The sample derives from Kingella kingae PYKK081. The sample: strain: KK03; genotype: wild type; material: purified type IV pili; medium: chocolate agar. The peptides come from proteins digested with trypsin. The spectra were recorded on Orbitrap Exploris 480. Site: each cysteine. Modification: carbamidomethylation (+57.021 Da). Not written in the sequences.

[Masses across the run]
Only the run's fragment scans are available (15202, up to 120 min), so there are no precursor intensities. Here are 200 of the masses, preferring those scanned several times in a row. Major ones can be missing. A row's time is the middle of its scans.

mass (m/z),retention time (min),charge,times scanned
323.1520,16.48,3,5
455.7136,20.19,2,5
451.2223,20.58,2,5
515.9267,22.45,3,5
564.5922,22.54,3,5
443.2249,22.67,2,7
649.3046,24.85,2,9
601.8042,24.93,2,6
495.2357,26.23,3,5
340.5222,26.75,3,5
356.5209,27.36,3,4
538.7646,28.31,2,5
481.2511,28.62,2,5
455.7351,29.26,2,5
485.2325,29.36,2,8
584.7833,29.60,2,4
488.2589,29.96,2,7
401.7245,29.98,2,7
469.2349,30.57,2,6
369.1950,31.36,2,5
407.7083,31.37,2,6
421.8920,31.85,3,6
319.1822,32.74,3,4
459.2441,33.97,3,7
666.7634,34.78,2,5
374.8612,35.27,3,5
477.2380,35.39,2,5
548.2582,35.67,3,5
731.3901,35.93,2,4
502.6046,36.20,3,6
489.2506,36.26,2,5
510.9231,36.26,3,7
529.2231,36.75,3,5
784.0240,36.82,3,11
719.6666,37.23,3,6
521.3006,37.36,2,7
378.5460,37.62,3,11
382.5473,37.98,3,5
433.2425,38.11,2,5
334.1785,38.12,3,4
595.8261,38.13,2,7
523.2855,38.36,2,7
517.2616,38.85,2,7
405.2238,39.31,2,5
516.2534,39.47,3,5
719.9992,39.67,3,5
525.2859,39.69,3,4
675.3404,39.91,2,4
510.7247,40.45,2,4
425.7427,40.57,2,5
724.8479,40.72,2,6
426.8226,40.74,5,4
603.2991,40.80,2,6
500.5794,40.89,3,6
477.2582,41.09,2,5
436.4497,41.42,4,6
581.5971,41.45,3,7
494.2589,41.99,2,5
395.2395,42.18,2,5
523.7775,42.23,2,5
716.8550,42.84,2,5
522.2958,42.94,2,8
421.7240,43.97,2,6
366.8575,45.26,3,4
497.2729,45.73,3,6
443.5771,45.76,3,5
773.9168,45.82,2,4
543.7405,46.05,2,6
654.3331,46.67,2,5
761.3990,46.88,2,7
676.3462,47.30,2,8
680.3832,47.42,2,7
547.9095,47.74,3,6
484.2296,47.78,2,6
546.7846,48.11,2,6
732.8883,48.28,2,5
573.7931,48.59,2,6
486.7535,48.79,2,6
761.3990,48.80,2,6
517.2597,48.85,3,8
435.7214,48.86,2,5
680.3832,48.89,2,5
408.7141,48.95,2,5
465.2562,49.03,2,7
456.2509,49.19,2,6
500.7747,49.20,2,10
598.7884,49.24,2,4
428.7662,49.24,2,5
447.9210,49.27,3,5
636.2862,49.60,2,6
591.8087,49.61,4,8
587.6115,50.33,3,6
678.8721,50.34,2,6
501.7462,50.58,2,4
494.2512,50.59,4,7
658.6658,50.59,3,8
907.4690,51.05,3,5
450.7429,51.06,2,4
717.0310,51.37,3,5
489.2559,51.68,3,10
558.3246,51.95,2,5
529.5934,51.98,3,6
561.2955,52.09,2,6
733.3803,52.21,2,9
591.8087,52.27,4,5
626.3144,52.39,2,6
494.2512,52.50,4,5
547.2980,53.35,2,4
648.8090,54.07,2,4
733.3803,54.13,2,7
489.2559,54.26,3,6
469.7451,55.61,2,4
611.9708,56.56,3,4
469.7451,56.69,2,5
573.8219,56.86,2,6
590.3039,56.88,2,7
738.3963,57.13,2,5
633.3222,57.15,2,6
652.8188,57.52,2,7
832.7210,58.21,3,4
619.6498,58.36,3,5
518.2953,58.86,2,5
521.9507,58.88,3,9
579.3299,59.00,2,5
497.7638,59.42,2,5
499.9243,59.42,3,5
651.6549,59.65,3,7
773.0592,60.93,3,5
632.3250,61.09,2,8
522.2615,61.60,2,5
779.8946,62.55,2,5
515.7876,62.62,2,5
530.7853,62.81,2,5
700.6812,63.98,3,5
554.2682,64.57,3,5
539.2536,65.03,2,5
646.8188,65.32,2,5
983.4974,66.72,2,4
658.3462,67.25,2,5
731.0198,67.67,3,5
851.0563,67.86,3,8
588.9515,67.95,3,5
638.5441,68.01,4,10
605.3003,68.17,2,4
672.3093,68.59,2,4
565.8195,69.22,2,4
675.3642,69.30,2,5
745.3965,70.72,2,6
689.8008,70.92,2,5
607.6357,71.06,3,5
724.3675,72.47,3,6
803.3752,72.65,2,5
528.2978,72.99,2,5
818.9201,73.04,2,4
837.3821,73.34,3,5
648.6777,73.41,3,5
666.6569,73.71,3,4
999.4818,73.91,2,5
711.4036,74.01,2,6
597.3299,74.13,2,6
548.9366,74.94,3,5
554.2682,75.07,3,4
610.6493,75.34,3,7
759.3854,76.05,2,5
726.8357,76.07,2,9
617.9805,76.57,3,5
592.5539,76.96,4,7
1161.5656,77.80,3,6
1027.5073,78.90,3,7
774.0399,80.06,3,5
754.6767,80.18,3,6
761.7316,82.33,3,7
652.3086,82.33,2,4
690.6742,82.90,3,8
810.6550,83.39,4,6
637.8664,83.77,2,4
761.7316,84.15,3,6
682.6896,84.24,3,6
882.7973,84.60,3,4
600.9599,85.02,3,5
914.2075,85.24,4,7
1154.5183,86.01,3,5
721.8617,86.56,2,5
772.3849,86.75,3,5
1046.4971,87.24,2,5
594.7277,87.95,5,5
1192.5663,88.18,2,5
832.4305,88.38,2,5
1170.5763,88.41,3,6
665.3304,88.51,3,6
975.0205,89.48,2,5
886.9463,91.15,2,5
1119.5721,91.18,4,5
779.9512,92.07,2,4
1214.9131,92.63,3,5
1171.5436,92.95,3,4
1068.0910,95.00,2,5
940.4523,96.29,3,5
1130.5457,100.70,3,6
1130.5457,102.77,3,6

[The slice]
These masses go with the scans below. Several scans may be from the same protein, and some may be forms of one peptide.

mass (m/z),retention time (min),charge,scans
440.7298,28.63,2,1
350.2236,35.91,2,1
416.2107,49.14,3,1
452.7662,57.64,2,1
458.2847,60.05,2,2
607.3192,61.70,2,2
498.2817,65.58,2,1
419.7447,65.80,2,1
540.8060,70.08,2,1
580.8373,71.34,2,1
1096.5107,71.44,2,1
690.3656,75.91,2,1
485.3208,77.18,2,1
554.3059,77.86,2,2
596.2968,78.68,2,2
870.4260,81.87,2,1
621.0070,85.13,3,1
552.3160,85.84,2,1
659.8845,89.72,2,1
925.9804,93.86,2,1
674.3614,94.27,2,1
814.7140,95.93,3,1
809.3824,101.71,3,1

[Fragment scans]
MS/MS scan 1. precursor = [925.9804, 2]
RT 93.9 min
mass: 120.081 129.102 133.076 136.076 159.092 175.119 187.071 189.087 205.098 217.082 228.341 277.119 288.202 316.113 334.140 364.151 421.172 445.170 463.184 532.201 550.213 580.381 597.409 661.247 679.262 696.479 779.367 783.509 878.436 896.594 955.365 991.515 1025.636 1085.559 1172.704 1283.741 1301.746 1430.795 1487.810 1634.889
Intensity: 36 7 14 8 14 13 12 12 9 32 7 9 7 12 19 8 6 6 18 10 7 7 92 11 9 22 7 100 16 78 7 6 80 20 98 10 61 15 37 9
Assignments: 175.119 -> y1 +R | 288.202 -> y2 +L | 597.409 -> y5 +PIV | 696.479 -> y6 +V | 783.509 -> y7 +S | 896.594 -> y8 +I | 1025.636 -> y9 +E | 1172.704 -> y10 +F | 1301.746 -> y11 +E | 1430.795 -> y12 +E | 1487.810 -> y13 +G | 1634.889 -> y14 +F | 217.082 -> b2 +SE | 364.151 -> b3 +F | 421.172 -> b4 +G | 550.213 -> b5 +E | 679.262 -> b6 +E | 955.365 -> b8 +FE | 580.381 -> y5-NH3 | 1283.741 -> y11-H2O | 532.201 -> b5-H2O | 661.247 -> b6-H2O | 189.087 -> a2 | 187.071 -> internal-GE | 205.098 -> internal-FG | 277.119 -> internal-EF | 316.113 -> internal-GEE | 334.140 -> internal-EFG | 463.184 -> internal-EFGE | 120.081 -> F immonium
ID: SEFGEEFEISVPIVLR
Match probability: 0.99
Not ruled out: none found

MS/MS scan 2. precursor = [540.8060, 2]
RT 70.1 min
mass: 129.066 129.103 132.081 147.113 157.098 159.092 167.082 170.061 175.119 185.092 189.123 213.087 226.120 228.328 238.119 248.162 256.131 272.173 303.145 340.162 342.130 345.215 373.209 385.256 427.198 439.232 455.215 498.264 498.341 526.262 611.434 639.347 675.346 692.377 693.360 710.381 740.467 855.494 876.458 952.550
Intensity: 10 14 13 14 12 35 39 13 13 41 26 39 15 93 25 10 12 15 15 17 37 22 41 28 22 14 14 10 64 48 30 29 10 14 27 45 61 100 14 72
Assignments: 175.119 -> y1 +R | 272.173 -> y2 +P | 385.256 -> y3 +L | 498.341 -> y4 +L | 740.467 -> y6 +EI | 855.494 -> y7 +D | 952.550 -> y8 +P | 129.066 -> b2 +GA | 226.120 -> b3 +P | 342.130 -> internal-PDE | 455.215 -> internal-PDEI
ID: GAPDEILLPR
Match probability: 0.99
Not ruled out: none found
Further peaks fit a co-eluting peptide: SPQNVLAPSAV (2+, m/z 541.80): 185.092 -> b2 | 189.123 -> y2 | 373.209 -> y4 | 427.198 -> b4 | 526.262 -> b5 | 639.347 -> b6 | 710.381 -> b7

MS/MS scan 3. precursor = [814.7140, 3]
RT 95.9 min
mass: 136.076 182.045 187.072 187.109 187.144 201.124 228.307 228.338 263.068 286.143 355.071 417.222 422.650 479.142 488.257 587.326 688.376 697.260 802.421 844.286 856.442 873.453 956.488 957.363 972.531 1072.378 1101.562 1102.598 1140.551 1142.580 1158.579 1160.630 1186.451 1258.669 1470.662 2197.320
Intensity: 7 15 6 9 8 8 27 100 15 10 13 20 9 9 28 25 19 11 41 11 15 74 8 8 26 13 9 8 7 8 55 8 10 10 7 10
Assignments: 417.222 -> y4 | 488.257 -> y5 +A | 587.326 -> y6 +V | 688.376 -> y7 +T | 802.421 -> y8 +N | 873.453 -> y9 +A | 972.531 -> y10 +V | 1101.562 -> y11 +E | 1158.579 -> y12 +G | 263.068 -> b2 +DM(+15.99) | 479.142 -> b4 +SE | 697.260 -> b6 +AF | 844.286 -> b7 +M(+15.99) | 957.363 -> b8 +I | 1072.378 -> b9 +D | 856.442 -> y9-NH3 | 187.072 -> internal-GE | 201.124 -> internal-TV
ID: DM(+15.99)SEAFM(+15.99)IDLVGEVANTVAGNAR
Match probability: 0.99
Not ruled out: none found

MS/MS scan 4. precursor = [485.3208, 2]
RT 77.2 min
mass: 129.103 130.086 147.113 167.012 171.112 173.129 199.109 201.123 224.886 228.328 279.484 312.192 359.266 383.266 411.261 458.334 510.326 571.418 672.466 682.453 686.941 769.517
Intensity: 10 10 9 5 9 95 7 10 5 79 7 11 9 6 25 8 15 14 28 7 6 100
Assignments: 147.113 -> y1 +K | 359.266 -> y3 +VL | 458.334 -> y4 +V | 571.418 -> y5 +L | 672.466 -> y6 +T | 769.517 -> y7 +P | 201.123 -> b2 +SI | 129.103 -> y1-H2O | 130.086 -> y1-NH3 | 173.129 -> a2 | 171.112 -> internal-PT-CO | 199.109 -> internal-PT | 312.192 -> internal-IPT | 411.261 -> internal-PTLV | 510.326 -> internal-PTLVV
ID: SIPTLVVLK
Match probability: 0.99
Not ruled out: none found

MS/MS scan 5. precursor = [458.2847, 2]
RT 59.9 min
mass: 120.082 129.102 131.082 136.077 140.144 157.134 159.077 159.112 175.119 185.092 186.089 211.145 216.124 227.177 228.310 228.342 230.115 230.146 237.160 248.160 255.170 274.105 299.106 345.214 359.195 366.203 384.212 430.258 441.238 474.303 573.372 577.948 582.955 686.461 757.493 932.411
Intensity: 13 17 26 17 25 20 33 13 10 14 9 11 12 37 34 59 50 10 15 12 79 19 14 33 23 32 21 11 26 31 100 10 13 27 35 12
Assignments: 175.119 -> y1 +R | 474.303 -> y4 +VSL | 573.372 -> y5 +V | 686.461 -> y6 +I | 757.493 -> y7 +A | 159.077 -> b2 +SA | 230.115 -> b3 +A | 131.082 -> a2
ID: SAAIVVSLR
Match probability: 0.99
Not ruled out: none found

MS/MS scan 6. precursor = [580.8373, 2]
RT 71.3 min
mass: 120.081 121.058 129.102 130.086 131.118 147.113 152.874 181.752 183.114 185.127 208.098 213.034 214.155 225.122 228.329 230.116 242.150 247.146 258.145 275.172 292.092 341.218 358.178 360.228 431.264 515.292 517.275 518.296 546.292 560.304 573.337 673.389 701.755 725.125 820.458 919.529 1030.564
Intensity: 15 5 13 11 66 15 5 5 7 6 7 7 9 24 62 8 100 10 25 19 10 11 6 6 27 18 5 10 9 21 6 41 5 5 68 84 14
Assignments: 147.113 -> y1 +K | 275.172 -> y2 +Q | 431.264 -> y4 +GV | 560.304 -> y5 +E | 673.389 -> y6 +L | 820.458 -> y7 +F | 919.529 -> y8 +V | 242.150 -> b2 +LQ | 341.218 -> b3 +V | 129.102 -> y1-H2O | 130.086 -> y1-NH3 | 258.145 -> y2-NH3 | 1030.564 -> y9-NH3 | 515.292 -> y9-H2O++ | 225.122 -> b2-NH3 | 214.155 -> a2 | 247.146 -> internal-VF | 360.228 -> internal-VFL | 120.081 -> F immonium
ID: LQVFLEGVQK
Match probability: 0.99
Not ruled out: none found

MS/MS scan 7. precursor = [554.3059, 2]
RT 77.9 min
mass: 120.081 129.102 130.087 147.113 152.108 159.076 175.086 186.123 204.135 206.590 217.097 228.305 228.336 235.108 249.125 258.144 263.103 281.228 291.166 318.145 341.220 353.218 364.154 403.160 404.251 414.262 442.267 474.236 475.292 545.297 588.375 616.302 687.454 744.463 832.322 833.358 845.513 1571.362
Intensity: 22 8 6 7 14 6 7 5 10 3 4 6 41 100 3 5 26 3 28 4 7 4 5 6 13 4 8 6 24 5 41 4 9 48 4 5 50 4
Assignments: 147.113 -> y1 +K | 204.135 -> y2 +G | 291.166 -> y3 +S | 404.251 -> y4 +I | 475.292 -> y5 +A | 588.375 -> y6 +I | 744.463 -> y8 +GV | 845.513 -> y9 +T | 263.103 -> b2 +DF | 364.154 -> b3 +T | 129.102 -> y1-H2O | 130.087 -> y1-NH3 | 186.123 -> y2-H2O | 403.160 -> b4-H2O | 235.108 -> a2 | 545.297 -> precursor-H2O++ | 159.076 -> internal-TG | 249.125 -> internal-FT | 258.144 -> internal-TGV | 341.220 -> internal-GVIA | 120.081 -> F immonium
ID: DFTGVIAISGK
Match probability: 0.99
Not ruled out: none found

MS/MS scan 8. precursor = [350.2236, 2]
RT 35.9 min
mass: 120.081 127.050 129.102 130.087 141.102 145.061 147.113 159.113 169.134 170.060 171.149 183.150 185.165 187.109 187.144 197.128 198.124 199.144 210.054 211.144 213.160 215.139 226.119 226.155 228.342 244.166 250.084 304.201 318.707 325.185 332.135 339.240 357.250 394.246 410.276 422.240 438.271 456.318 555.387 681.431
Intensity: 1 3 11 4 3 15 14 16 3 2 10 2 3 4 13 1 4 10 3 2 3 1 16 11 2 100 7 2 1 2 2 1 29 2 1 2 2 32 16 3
Assignments: 147.113 -> y1 +K | 244.166 -> y2 +P | 357.250 -> y3 +L | 456.318 -> y4 +V | 555.387 -> y5 +V | 145.061 -> b2 +GS | 129.102 -> y1-H2O | 130.087 -> y1-NH3 | 226.155 -> y2-H2O | 339.240 -> y3-H2O | 127.050 -> b2-H2O | 226.119 -> b3-H2O | 325.185 -> b4-H2O | 438.271 -> b5-H2O | 159.113 -> internal-SV-CO | 171.149 -> internal-VV-CO | 183.150 -> internal-LP-CO | 185.165 -> internal-VL-CO | 187.109 -> internal-SV | 199.144 -> internal-VV | 211.144 -> internal-LP | 213.160 -> internal-VL
ID: GSVVLPK
Match probability: 0.99
Not ruled out: none found

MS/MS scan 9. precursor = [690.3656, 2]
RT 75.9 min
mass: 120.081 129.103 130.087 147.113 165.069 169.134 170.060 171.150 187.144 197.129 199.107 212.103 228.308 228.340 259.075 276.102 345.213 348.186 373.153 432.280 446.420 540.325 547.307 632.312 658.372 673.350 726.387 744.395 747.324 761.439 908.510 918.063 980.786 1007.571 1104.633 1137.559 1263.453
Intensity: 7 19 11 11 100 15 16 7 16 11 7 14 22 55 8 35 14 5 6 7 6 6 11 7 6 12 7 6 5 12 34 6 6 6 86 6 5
Assignments: 147.113 -> y1 +K | 432.280 -> y4 +ATI | 547.307 -> y5 +D | 761.439 -> y7 +TI | 908.510 -> y8 +F | 1007.571 -> y9 +V | 1104.633 -> y10 +P | 276.102 -> b2 +M(+15.99)Q | 373.153 -> b3 +P | 129.103 -> y1-H2O | 130.087 -> y1-NH3 | 212.103 -> b2-CH4SO | 259.075 -> b2-NH3 | 673.350 -> internal-PVFTID | 120.081 -> F immonium
ID: M(+15.99)QPVFTIDATIK
Match probability: 0.99
Not ruled out: none found

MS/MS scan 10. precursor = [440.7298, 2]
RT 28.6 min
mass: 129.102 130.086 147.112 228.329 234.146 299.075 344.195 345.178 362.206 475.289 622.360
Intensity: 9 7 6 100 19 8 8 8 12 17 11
Assignments: 147.112 -> y1 +K | 234.146 -> y2 +S | 362.206 -> y3 +Q | 475.289 -> y4 +I | 622.360 -> y5 +F | 129.102 -> y1-H2O | 130.086 -> y1-NH3 | 344.195 -> y3-H2O | 345.178 -> y3-NH3
ID: GSNFIQSK
Match probability: 0.99
Not ruled out: none found

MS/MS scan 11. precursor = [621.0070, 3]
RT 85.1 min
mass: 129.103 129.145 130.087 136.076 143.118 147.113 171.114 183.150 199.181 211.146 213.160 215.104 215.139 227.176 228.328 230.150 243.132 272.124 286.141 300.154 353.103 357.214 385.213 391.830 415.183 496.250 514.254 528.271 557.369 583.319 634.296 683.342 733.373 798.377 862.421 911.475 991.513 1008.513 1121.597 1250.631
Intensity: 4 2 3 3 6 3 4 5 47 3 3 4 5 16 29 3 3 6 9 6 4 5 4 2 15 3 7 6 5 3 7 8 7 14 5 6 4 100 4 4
Assignments: 147.113 -> y1 +K | 683.342 -> y6 | 798.377 -> y7 +D | 1008.513 -> y9 +PL | 1121.597 -> y10 +I | 1250.631 -> y11 +E | 227.176 -> b2 +LI | 129.103 -> y1-H2O | 130.087 -> y1-NH3 | 357.214 -> y3-H2O | 496.250 -> y9-NH3++ | 199.181 -> a2 | 143.118 -> internal-GI-CO | 171.114 -> internal-GI | 183.150 -> internal-IP-CO | 211.146 -> internal-IP | 213.160 -> internal-IV | 215.104 -> internal-VD | 215.139 -> internal-IE-CO | 243.132 -> internal-IE | 272.124 -> internal-VDG | 286.141 -> internal-DGI | 300.154 -> internal-GIE | 415.183 -> internal-DGIE | 634.296 -> internal-PLDGNH
ID: LIVDGIEIPLDGNHVEK
Match probability: 0.99
Not ruled out: none found

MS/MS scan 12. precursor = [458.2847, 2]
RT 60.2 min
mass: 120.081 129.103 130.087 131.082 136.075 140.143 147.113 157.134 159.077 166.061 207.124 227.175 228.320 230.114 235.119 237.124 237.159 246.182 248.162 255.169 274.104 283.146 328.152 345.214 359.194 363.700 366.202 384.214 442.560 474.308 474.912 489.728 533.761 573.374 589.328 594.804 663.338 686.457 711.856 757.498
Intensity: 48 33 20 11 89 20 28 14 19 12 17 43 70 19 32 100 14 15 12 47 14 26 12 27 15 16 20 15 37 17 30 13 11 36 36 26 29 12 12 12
The same precursor as scan 5 and at about the same time. Shared peaks include scan 5's b2, b3, y4, y5, y6 and y7.
Assignments: 474.308 -> y4 | 573.374 -> y5 +V | 686.457 -> y6 +I | 757.498 -> y7 +A | 159.077 -> b2 +SA | 230.114 -> b3 +A | 131.082 -> a2
ID: SAAIVVSLR
Match probability: 0.90
Not ruled out: none found

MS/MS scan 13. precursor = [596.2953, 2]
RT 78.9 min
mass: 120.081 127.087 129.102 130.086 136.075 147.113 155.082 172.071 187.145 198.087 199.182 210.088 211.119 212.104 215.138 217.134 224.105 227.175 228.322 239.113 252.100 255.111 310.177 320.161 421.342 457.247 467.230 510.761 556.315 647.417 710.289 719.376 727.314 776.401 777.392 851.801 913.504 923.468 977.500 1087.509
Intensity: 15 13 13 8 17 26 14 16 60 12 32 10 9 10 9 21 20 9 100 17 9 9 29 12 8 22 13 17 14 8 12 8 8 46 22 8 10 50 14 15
Assignments: 147.113 -> y1 +K | 310.177 -> y2 +Y | 457.247 -> y3 +F | 556.315 -> y4 +V | 719.376 -> y5 +Y | 776.401 -> y6 +G | 923.468 -> y7 +F | 510.761 -> y8++ +P | 172.071 -> b2 +NG | 129.102 -> y1-H2O | 130.086 -> y1-NH3 | 252.100 -> b3-NH3 | 320.161 -> internal-GYV | 467.230 -> internal-FGYV | 120.081 -> F immonium | 136.075 -> Y immonium
ID: NGPFGYVFYK
Match probability: 0.99
Not ruled out: none found

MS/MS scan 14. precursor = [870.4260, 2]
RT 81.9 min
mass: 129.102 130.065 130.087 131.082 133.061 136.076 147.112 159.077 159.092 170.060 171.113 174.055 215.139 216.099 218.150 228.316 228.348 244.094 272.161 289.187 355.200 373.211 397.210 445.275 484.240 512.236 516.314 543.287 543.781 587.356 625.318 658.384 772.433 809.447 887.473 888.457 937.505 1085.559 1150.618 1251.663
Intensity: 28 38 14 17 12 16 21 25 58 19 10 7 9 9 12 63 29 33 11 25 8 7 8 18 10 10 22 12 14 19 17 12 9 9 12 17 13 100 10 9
Assignments: 147.112 -> y1 +K | 397.210 -> y3 +SY | 512.236 -> y4 +D | 625.318 -> y5 +L | 809.447 -> y7 +AI | 937.505 -> y8 +Q | 1150.618 -> y10 +NV | 1251.663 -> y11 +T | 129.102 -> y1-H2O | 130.087 -> y1-NH3 | 136.076 -> Y immonium
ID: DGTTNTNVQAILDSYK
Match probability: 0.99
Not ruled out: none found

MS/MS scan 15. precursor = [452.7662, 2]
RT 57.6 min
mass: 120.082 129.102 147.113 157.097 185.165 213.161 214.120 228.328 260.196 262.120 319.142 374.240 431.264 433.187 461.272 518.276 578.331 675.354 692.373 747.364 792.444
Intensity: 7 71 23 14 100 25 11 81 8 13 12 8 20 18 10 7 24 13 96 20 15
Assignments: 147.113 -> y1 +K | 260.196 -> y2 +I | 374.240 -> y3 +N | 431.264 -> y4 +G | 578.331 -> y5 +F | 692.373 -> y6 +N | 213.161 -> b2 +LV | 129.102 -> y1-H2O | 675.354 -> y6-NH3 | 185.165 -> a2 | 214.120 -> internal-VN | 262.120 -> internal-NF | 319.142 -> internal-NFG | 433.187 -> internal-NFGN | 120.082 -> F immonium
ID: LVNFGNIK
Match probability: 0.99
Not ruled out: none found

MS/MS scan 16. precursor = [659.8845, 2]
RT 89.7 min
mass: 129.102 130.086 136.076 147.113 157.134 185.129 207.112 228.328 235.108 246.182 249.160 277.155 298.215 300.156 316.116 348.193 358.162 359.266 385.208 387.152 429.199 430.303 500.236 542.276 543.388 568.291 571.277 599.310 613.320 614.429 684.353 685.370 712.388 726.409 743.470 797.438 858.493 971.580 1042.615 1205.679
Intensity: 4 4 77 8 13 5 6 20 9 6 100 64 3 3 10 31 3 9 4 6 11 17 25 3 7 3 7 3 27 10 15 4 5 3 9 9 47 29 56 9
Assignments: 147.113 -> y1 +K | 246.182 -> y2 +V | 359.266 -> y3 +L | 430.303 -> y4 +A | 543.388 -> y5 +I | 614.429 -> y6 +A | 743.470 -> y7 +E | 858.493 -> y8 +D | 971.580 -> y9 +I | 1042.615 -> y10 +A | 1205.679 -> y11 +Y | 277.155 -> b2 +LY | 348.193 -> b3 +A | 129.102 -> y1-H2O | 130.086 -> y1-NH3 | 249.160 -> a2 | 157.134 -> internal-AI-CO | 185.129 -> internal-AI | 207.112 -> internal-YA-CO | 235.108 -> internal-YA | 298.215 -> internal-IAL | 300.156 -> internal-AID | 316.116 -> internal-DEA | 358.162 -> internal-IDE | 385.208 -> internal-EAIA | 429.199 -> internal-AIDE | 136.076 -> Y immonium
ID: LYAIDEAIALVK
Match probability: 0.99
Not ruled out: none found

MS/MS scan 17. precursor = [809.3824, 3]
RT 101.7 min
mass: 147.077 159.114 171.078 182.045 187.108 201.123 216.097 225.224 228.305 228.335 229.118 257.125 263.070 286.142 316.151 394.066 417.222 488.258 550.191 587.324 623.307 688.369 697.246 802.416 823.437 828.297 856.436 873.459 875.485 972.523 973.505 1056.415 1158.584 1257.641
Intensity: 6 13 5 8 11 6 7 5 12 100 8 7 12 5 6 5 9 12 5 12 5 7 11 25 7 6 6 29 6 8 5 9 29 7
Against scan 3, this peptide measures about 15.99 Da lighter. Recurring here: that scan's y4, y5, y6, y7, y8, y9, y10 and y12. Shifted by that mass: that scan's b7 to 828.297.
Assignments: 417.222 -> y4 | 488.258 -> y5 +A | 587.324 -> y6 +V | 688.369 -> y7 +T | 802.416 -> y8 +N | 873.459 -> y9 +A | 972.523 -> y10 +V | 1158.584 -> y12 +GE | 1257.641 -> y13 +V | 263.070 -> b2 +DM(+15.99) | 550.191 -> b5 +SEA | 697.246 -> b6 +F | 828.297 -> b7 +M | 1056.415 -> b9 +ID | 856.436 -> y9-NH3 | 201.123 -> internal-TV | 216.097 -> internal-NT | 229.118 -> internal-ID | 286.142 -> internal-VGE
ID: DM(+15.99)SEAFMIDLVGEVANTVAGNAR
Match probability: 0.99
Not ruled out: none found

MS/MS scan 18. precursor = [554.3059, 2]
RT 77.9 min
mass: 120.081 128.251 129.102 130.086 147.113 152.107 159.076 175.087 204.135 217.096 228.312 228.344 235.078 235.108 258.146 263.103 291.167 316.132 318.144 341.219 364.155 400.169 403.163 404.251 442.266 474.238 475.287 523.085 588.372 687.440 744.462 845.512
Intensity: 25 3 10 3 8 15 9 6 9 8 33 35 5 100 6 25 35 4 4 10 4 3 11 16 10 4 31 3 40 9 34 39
Same precursor as scan 7 and at about the same time. Recurring here: that scan's y1, y2, y3, y4, y5, y6, y8 and y9.
Assignments: 147.113 -> y1 +K | 204.135 -> y2 +G | 291.167 -> y3 +S | 404.251 -> y4 +I | 475.287 -> y5 +A | 588.372 -> y6 +I | 687.440 -> y7 +V | 744.462 -> y8 +G | 845.512 -> y9 +T | 263.103 -> b2 +DF | 364.155 -> b3 +T | 129.102 -> y1-H2O | 130.086 -> y1-NH3 | 403.163 -> b4-H2O | 235.108 -> a2 | 159.076 -> internal-TG | 258.146 -> internal-TGV | 341.219 -> internal-GVIA | 120.081 -> F immonium
ID: DFTGVIAISGK
Match probability: 0.99
Not ruled out: none found

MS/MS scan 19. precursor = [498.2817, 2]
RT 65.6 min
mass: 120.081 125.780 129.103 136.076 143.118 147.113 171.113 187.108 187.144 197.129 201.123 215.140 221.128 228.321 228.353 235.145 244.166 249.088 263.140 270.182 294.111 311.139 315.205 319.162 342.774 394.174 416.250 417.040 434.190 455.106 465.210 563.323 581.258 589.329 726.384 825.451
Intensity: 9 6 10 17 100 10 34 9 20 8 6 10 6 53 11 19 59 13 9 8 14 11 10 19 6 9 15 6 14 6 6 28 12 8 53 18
Assignments: 147.113 -> y1 +K | 244.166 -> y2 +P | 315.205 -> y3 +A | 416.250 -> y4 +T | 563.323 -> y5 +F | 726.384 -> y6 +Y | 825.451 -> y7 +V | 171.113 -> b2 +GI | 270.182 -> b3 +V | 129.103 -> y1-H2O | 143.118 -> a2 | 235.145 -> internal-VY-CO | 263.140 -> internal-VY | 311.139 -> internal-YF | 120.081 -> F immonium | 136.076 -> Y immonium
ID: GIVYFTAPK
Match probability: 0.99
Not ruled out: none found

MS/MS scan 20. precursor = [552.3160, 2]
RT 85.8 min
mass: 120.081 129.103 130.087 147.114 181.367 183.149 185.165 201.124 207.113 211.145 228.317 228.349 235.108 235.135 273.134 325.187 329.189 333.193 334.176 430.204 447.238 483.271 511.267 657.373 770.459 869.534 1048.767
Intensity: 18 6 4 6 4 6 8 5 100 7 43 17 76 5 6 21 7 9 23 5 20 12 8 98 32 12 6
Assignments: 147.114 -> y1 +K | 333.193 -> y2 +W | 447.238 -> y3 +N | 657.373 -> y5 +PI | 329.189 -> y5++ | 770.459 -> y6 +I | 869.534 -> y7 +V | 235.108 -> b2 +SF | 334.176 -> b3 +V | 129.103 -> y1-H2O | 130.087 -> y1-NH3 | 207.113 -> a2 | 183.149 -> internal-IP-CO | 211.145 -> internal-IP | 325.187 -> internal-PIN | 511.267 -> internal-PINW | 120.081 -> F immonium
ID: SFVIPINWK
Match probability: 0.99
Not ruled out: none found

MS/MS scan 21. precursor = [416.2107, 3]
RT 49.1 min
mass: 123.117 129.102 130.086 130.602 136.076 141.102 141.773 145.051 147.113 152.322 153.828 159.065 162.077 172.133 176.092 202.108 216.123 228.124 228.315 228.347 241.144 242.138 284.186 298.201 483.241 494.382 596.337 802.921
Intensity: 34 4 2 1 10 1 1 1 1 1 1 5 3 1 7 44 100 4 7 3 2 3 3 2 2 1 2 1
Assignments: 483.241 -> y4 | 596.337 -> y5 +L | 136.076 -> Y immonium
ID: YDLSATLHGNR
Match probability: 0.60
Not ruled out: none found

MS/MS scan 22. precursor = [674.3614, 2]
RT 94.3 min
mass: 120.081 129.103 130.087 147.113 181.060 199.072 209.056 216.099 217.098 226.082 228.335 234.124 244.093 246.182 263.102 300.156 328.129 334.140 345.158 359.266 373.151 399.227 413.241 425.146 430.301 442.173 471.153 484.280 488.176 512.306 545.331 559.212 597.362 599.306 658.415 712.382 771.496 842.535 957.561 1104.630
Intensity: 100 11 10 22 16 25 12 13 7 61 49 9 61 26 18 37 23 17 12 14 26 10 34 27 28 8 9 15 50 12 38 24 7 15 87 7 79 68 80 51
Assignments: 147.113 -> y1 +K | 246.182 -> y2 +V | 359.266 -> y3 +L | 430.301 -> y4 +A | 545.331 -> y5 +D | 658.415 -> y6 +L | 771.496 -> y7 +L | 842.535 -> y8 +A | 957.561 -> y9 +D | 1104.630 -> y10 +F | 244.093 -> b2 +EN | 129.103 -> y1-H2O | 130.087 -> y1-NH3 | 226.082 -> b2-H2O | 373.151 -> b3-H2O | 488.176 -> b4-H2O | 559.212 -> b5-H2O | 216.099 -> a2 | 263.102 -> internal-FD | 300.156 -> internal-DAL | 334.140 -> internal-FDA | 399.227 -> internal-DALV | 413.241 -> internal-DALL | 120.081 -> F immonium
ID: ENFDALLDALVK
Match probability: 0.99
Not ruled out: none found

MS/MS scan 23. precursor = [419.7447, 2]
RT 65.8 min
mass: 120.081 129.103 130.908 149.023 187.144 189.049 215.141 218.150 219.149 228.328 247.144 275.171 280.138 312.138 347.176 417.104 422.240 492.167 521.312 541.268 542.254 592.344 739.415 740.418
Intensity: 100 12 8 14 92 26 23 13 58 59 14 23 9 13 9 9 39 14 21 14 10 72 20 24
Assignments: 218.150 -> y2 +AK | 275.171 -> y3 +G | 422.240 -> y4 +F | 521.312 -> y5 +V | 592.344 -> y6 +A | 739.415 -> y7 +F | 247.144 -> b2 +VF | 129.103 -> y1-H2O | 219.149 -> a2 | 120.081 -> F immonium
ID: VFAVFGAK
Match probability: 0.99
Not ruled out: none found

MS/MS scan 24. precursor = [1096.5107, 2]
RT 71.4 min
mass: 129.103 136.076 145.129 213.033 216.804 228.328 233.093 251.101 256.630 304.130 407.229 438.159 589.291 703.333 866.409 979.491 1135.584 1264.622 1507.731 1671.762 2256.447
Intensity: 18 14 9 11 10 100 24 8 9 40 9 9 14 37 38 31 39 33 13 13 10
Assignments: 589.291 -> y5 | 703.333 -> y6 +N | 866.409 -> y7 +Y | 979.491 -> y8 +L | 1135.584 -> y10 +GV | 1264.622 -> y11 +E | 1507.731 -> y13 +NE | 251.101 -> b2 +YS | 129.103 -> y1-H2O | 233.093 -> b2-H2O | 304.130 -> b3-H2O | 136.076 -> Y immonium
ID: YSALSYNEEGVLYNQNEAK
Match probability: 0.90
Not ruled out: none found

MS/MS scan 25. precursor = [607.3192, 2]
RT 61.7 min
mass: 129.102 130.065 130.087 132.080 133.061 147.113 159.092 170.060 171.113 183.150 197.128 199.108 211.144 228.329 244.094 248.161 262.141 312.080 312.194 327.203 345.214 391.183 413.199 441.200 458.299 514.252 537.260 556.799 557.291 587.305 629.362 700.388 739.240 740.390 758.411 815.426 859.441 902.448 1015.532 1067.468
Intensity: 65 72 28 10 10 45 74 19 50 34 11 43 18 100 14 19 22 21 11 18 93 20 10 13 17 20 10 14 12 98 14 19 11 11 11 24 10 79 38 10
Assignments: 147.113 -> y1 +K | 262.141 -> y2 +D | 391.183 -> y3 +E | 587.305 -> y5 +PV | 700.388 -> y6 +I | 902.448 -> y8 +SD | 1015.532 -> y9 +L | 556.799 -> y10++ +P | 199.108 -> b2 +TP | 312.194 -> b3 +L | 514.252 -> b5 +SD | 129.102 -> y1-H2O | 130.087 -> y1-NH3 | 171.113 -> a2 | 183.150 -> internal-PL-CO | 197.128 -> internal-PV | 211.144 -> internal-PL | 441.200 -> internal-PVED
ID: TPLSDIPVEDK
Match probability: 0.99
Not ruled out: none found

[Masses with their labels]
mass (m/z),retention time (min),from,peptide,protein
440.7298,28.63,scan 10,GSNFIQSK,Transferrin-binding protein B (A0AAX2J1G0)
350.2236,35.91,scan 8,GSVVLPK,rplA
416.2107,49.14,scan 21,YDLSATLHGNR (uncertain),"Transferrin-binding protein B (A0AAX2J1G0), if the peptide is right"
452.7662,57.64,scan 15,LVNFGNIK,Transferrin-binding protein B (A0AAX2J1G0)
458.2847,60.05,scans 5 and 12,SAAIVVSLR,Chemotaxis phosphatase CheX-like domain-containing protein (A0AAX2J085)
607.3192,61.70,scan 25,TPLSDIPVEDK,Transferrin-binding protein B (A0AAX2J1G0)
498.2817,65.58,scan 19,GIVYFTAPK,Chemotaxis phosphatase CheX-like domain-containing protein (A0AAX2J085)
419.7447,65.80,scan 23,VFAVFGAK,Transferrin-binding protein B (A0AAX2J1G0)
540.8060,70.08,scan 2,GAPDEILLPR,Chemotaxis phosphatase CheX-like domain-containing protein (A0AAX2J085)
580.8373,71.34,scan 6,LQVFLEGVQK,Chemotaxis phosphatase CheX-like domain-containing protein (A0AAX2J085)
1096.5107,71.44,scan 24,YSALSYNEEGVLYNQNEAK,Transferrin-binding protein B (A0AAX2J1G0)
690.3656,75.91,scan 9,M(+15.99)QPVFTIDATIK,Transferrin-binding protein B (A0AAX2J1G0)
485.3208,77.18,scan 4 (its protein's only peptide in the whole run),SIPTLVVLK,trxA (rests on one peptide)
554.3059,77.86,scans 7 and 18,DFTGVIAISGK,Chemotaxis phosphatase CheX-like domain-containing protein (A0AAX2J085)
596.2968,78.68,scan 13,NGPFGYVFYK,Transferrin-binding protein B (A0AAX2J1G0)
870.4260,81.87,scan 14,DGTTNTNVQAILDSYK,Transferrin-binding protein B (A0AAX2J1G0)
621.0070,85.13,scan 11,LIVDGIEIPLDGNHVEK,Transferrin-binding protein B (A0AAX2J1G0)
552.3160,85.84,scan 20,SFVIPINWK,Chemotaxis phosphatase CheX-like domain-containing protein (A0AAX2J085)
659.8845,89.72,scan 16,LYAIDEAIALVK,rplA
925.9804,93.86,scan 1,SEFGEEFEISVPIVLR,Chemotaxis phosphatase CheX-like domain-containing protein (A0AAX2J085)
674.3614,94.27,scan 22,ENFDALLDALVK,rplA
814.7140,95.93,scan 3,DM(+15.99)SEAFM(+15.99)IDLVGEVANTVAGNAR,Chemotaxis phosphatase CheX-like domain-containing protein (A0AAX2J085)
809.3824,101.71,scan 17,DM(+15.99)SEAFMIDLVGEVANTVAGNAR,Chemotaxis phosphatase CheX-like domain-containing protein (A0AAX2J085)

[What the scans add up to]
- Scans 1, 2, 3, 5, 6, 7, 12, 17, 18, 19 and 20: 8 peptides of Chemotaxis phosphatase CheX-like domain-containing protein (NCTC10529_00113, A0AAX2J085). These scans cover residues 6-15, 43-53, 56-64, 78-126, 130-138 and 141-149 of its 151 residues.
- Scans 8, 16 and 22: 3 peptides of Large ribosomal subunit protein uL1 (rplA, A0AAX2J2R5). These scans cover residues 20-31, 61-67 and 187-198 of its 231 residues.
- Scans 9, 10, 11, 13, 14, 15, 23, 24 and 25: 9 peptides of Transferrin-binding protein B (tbpB_1, A0AAX2J1G0). These scans cover residues 165-174, 220-238, 339-346, 349-364, 369-384, 386-402, 437-447 and 497-508 of its 583 residues. Scan 21 may belong here too.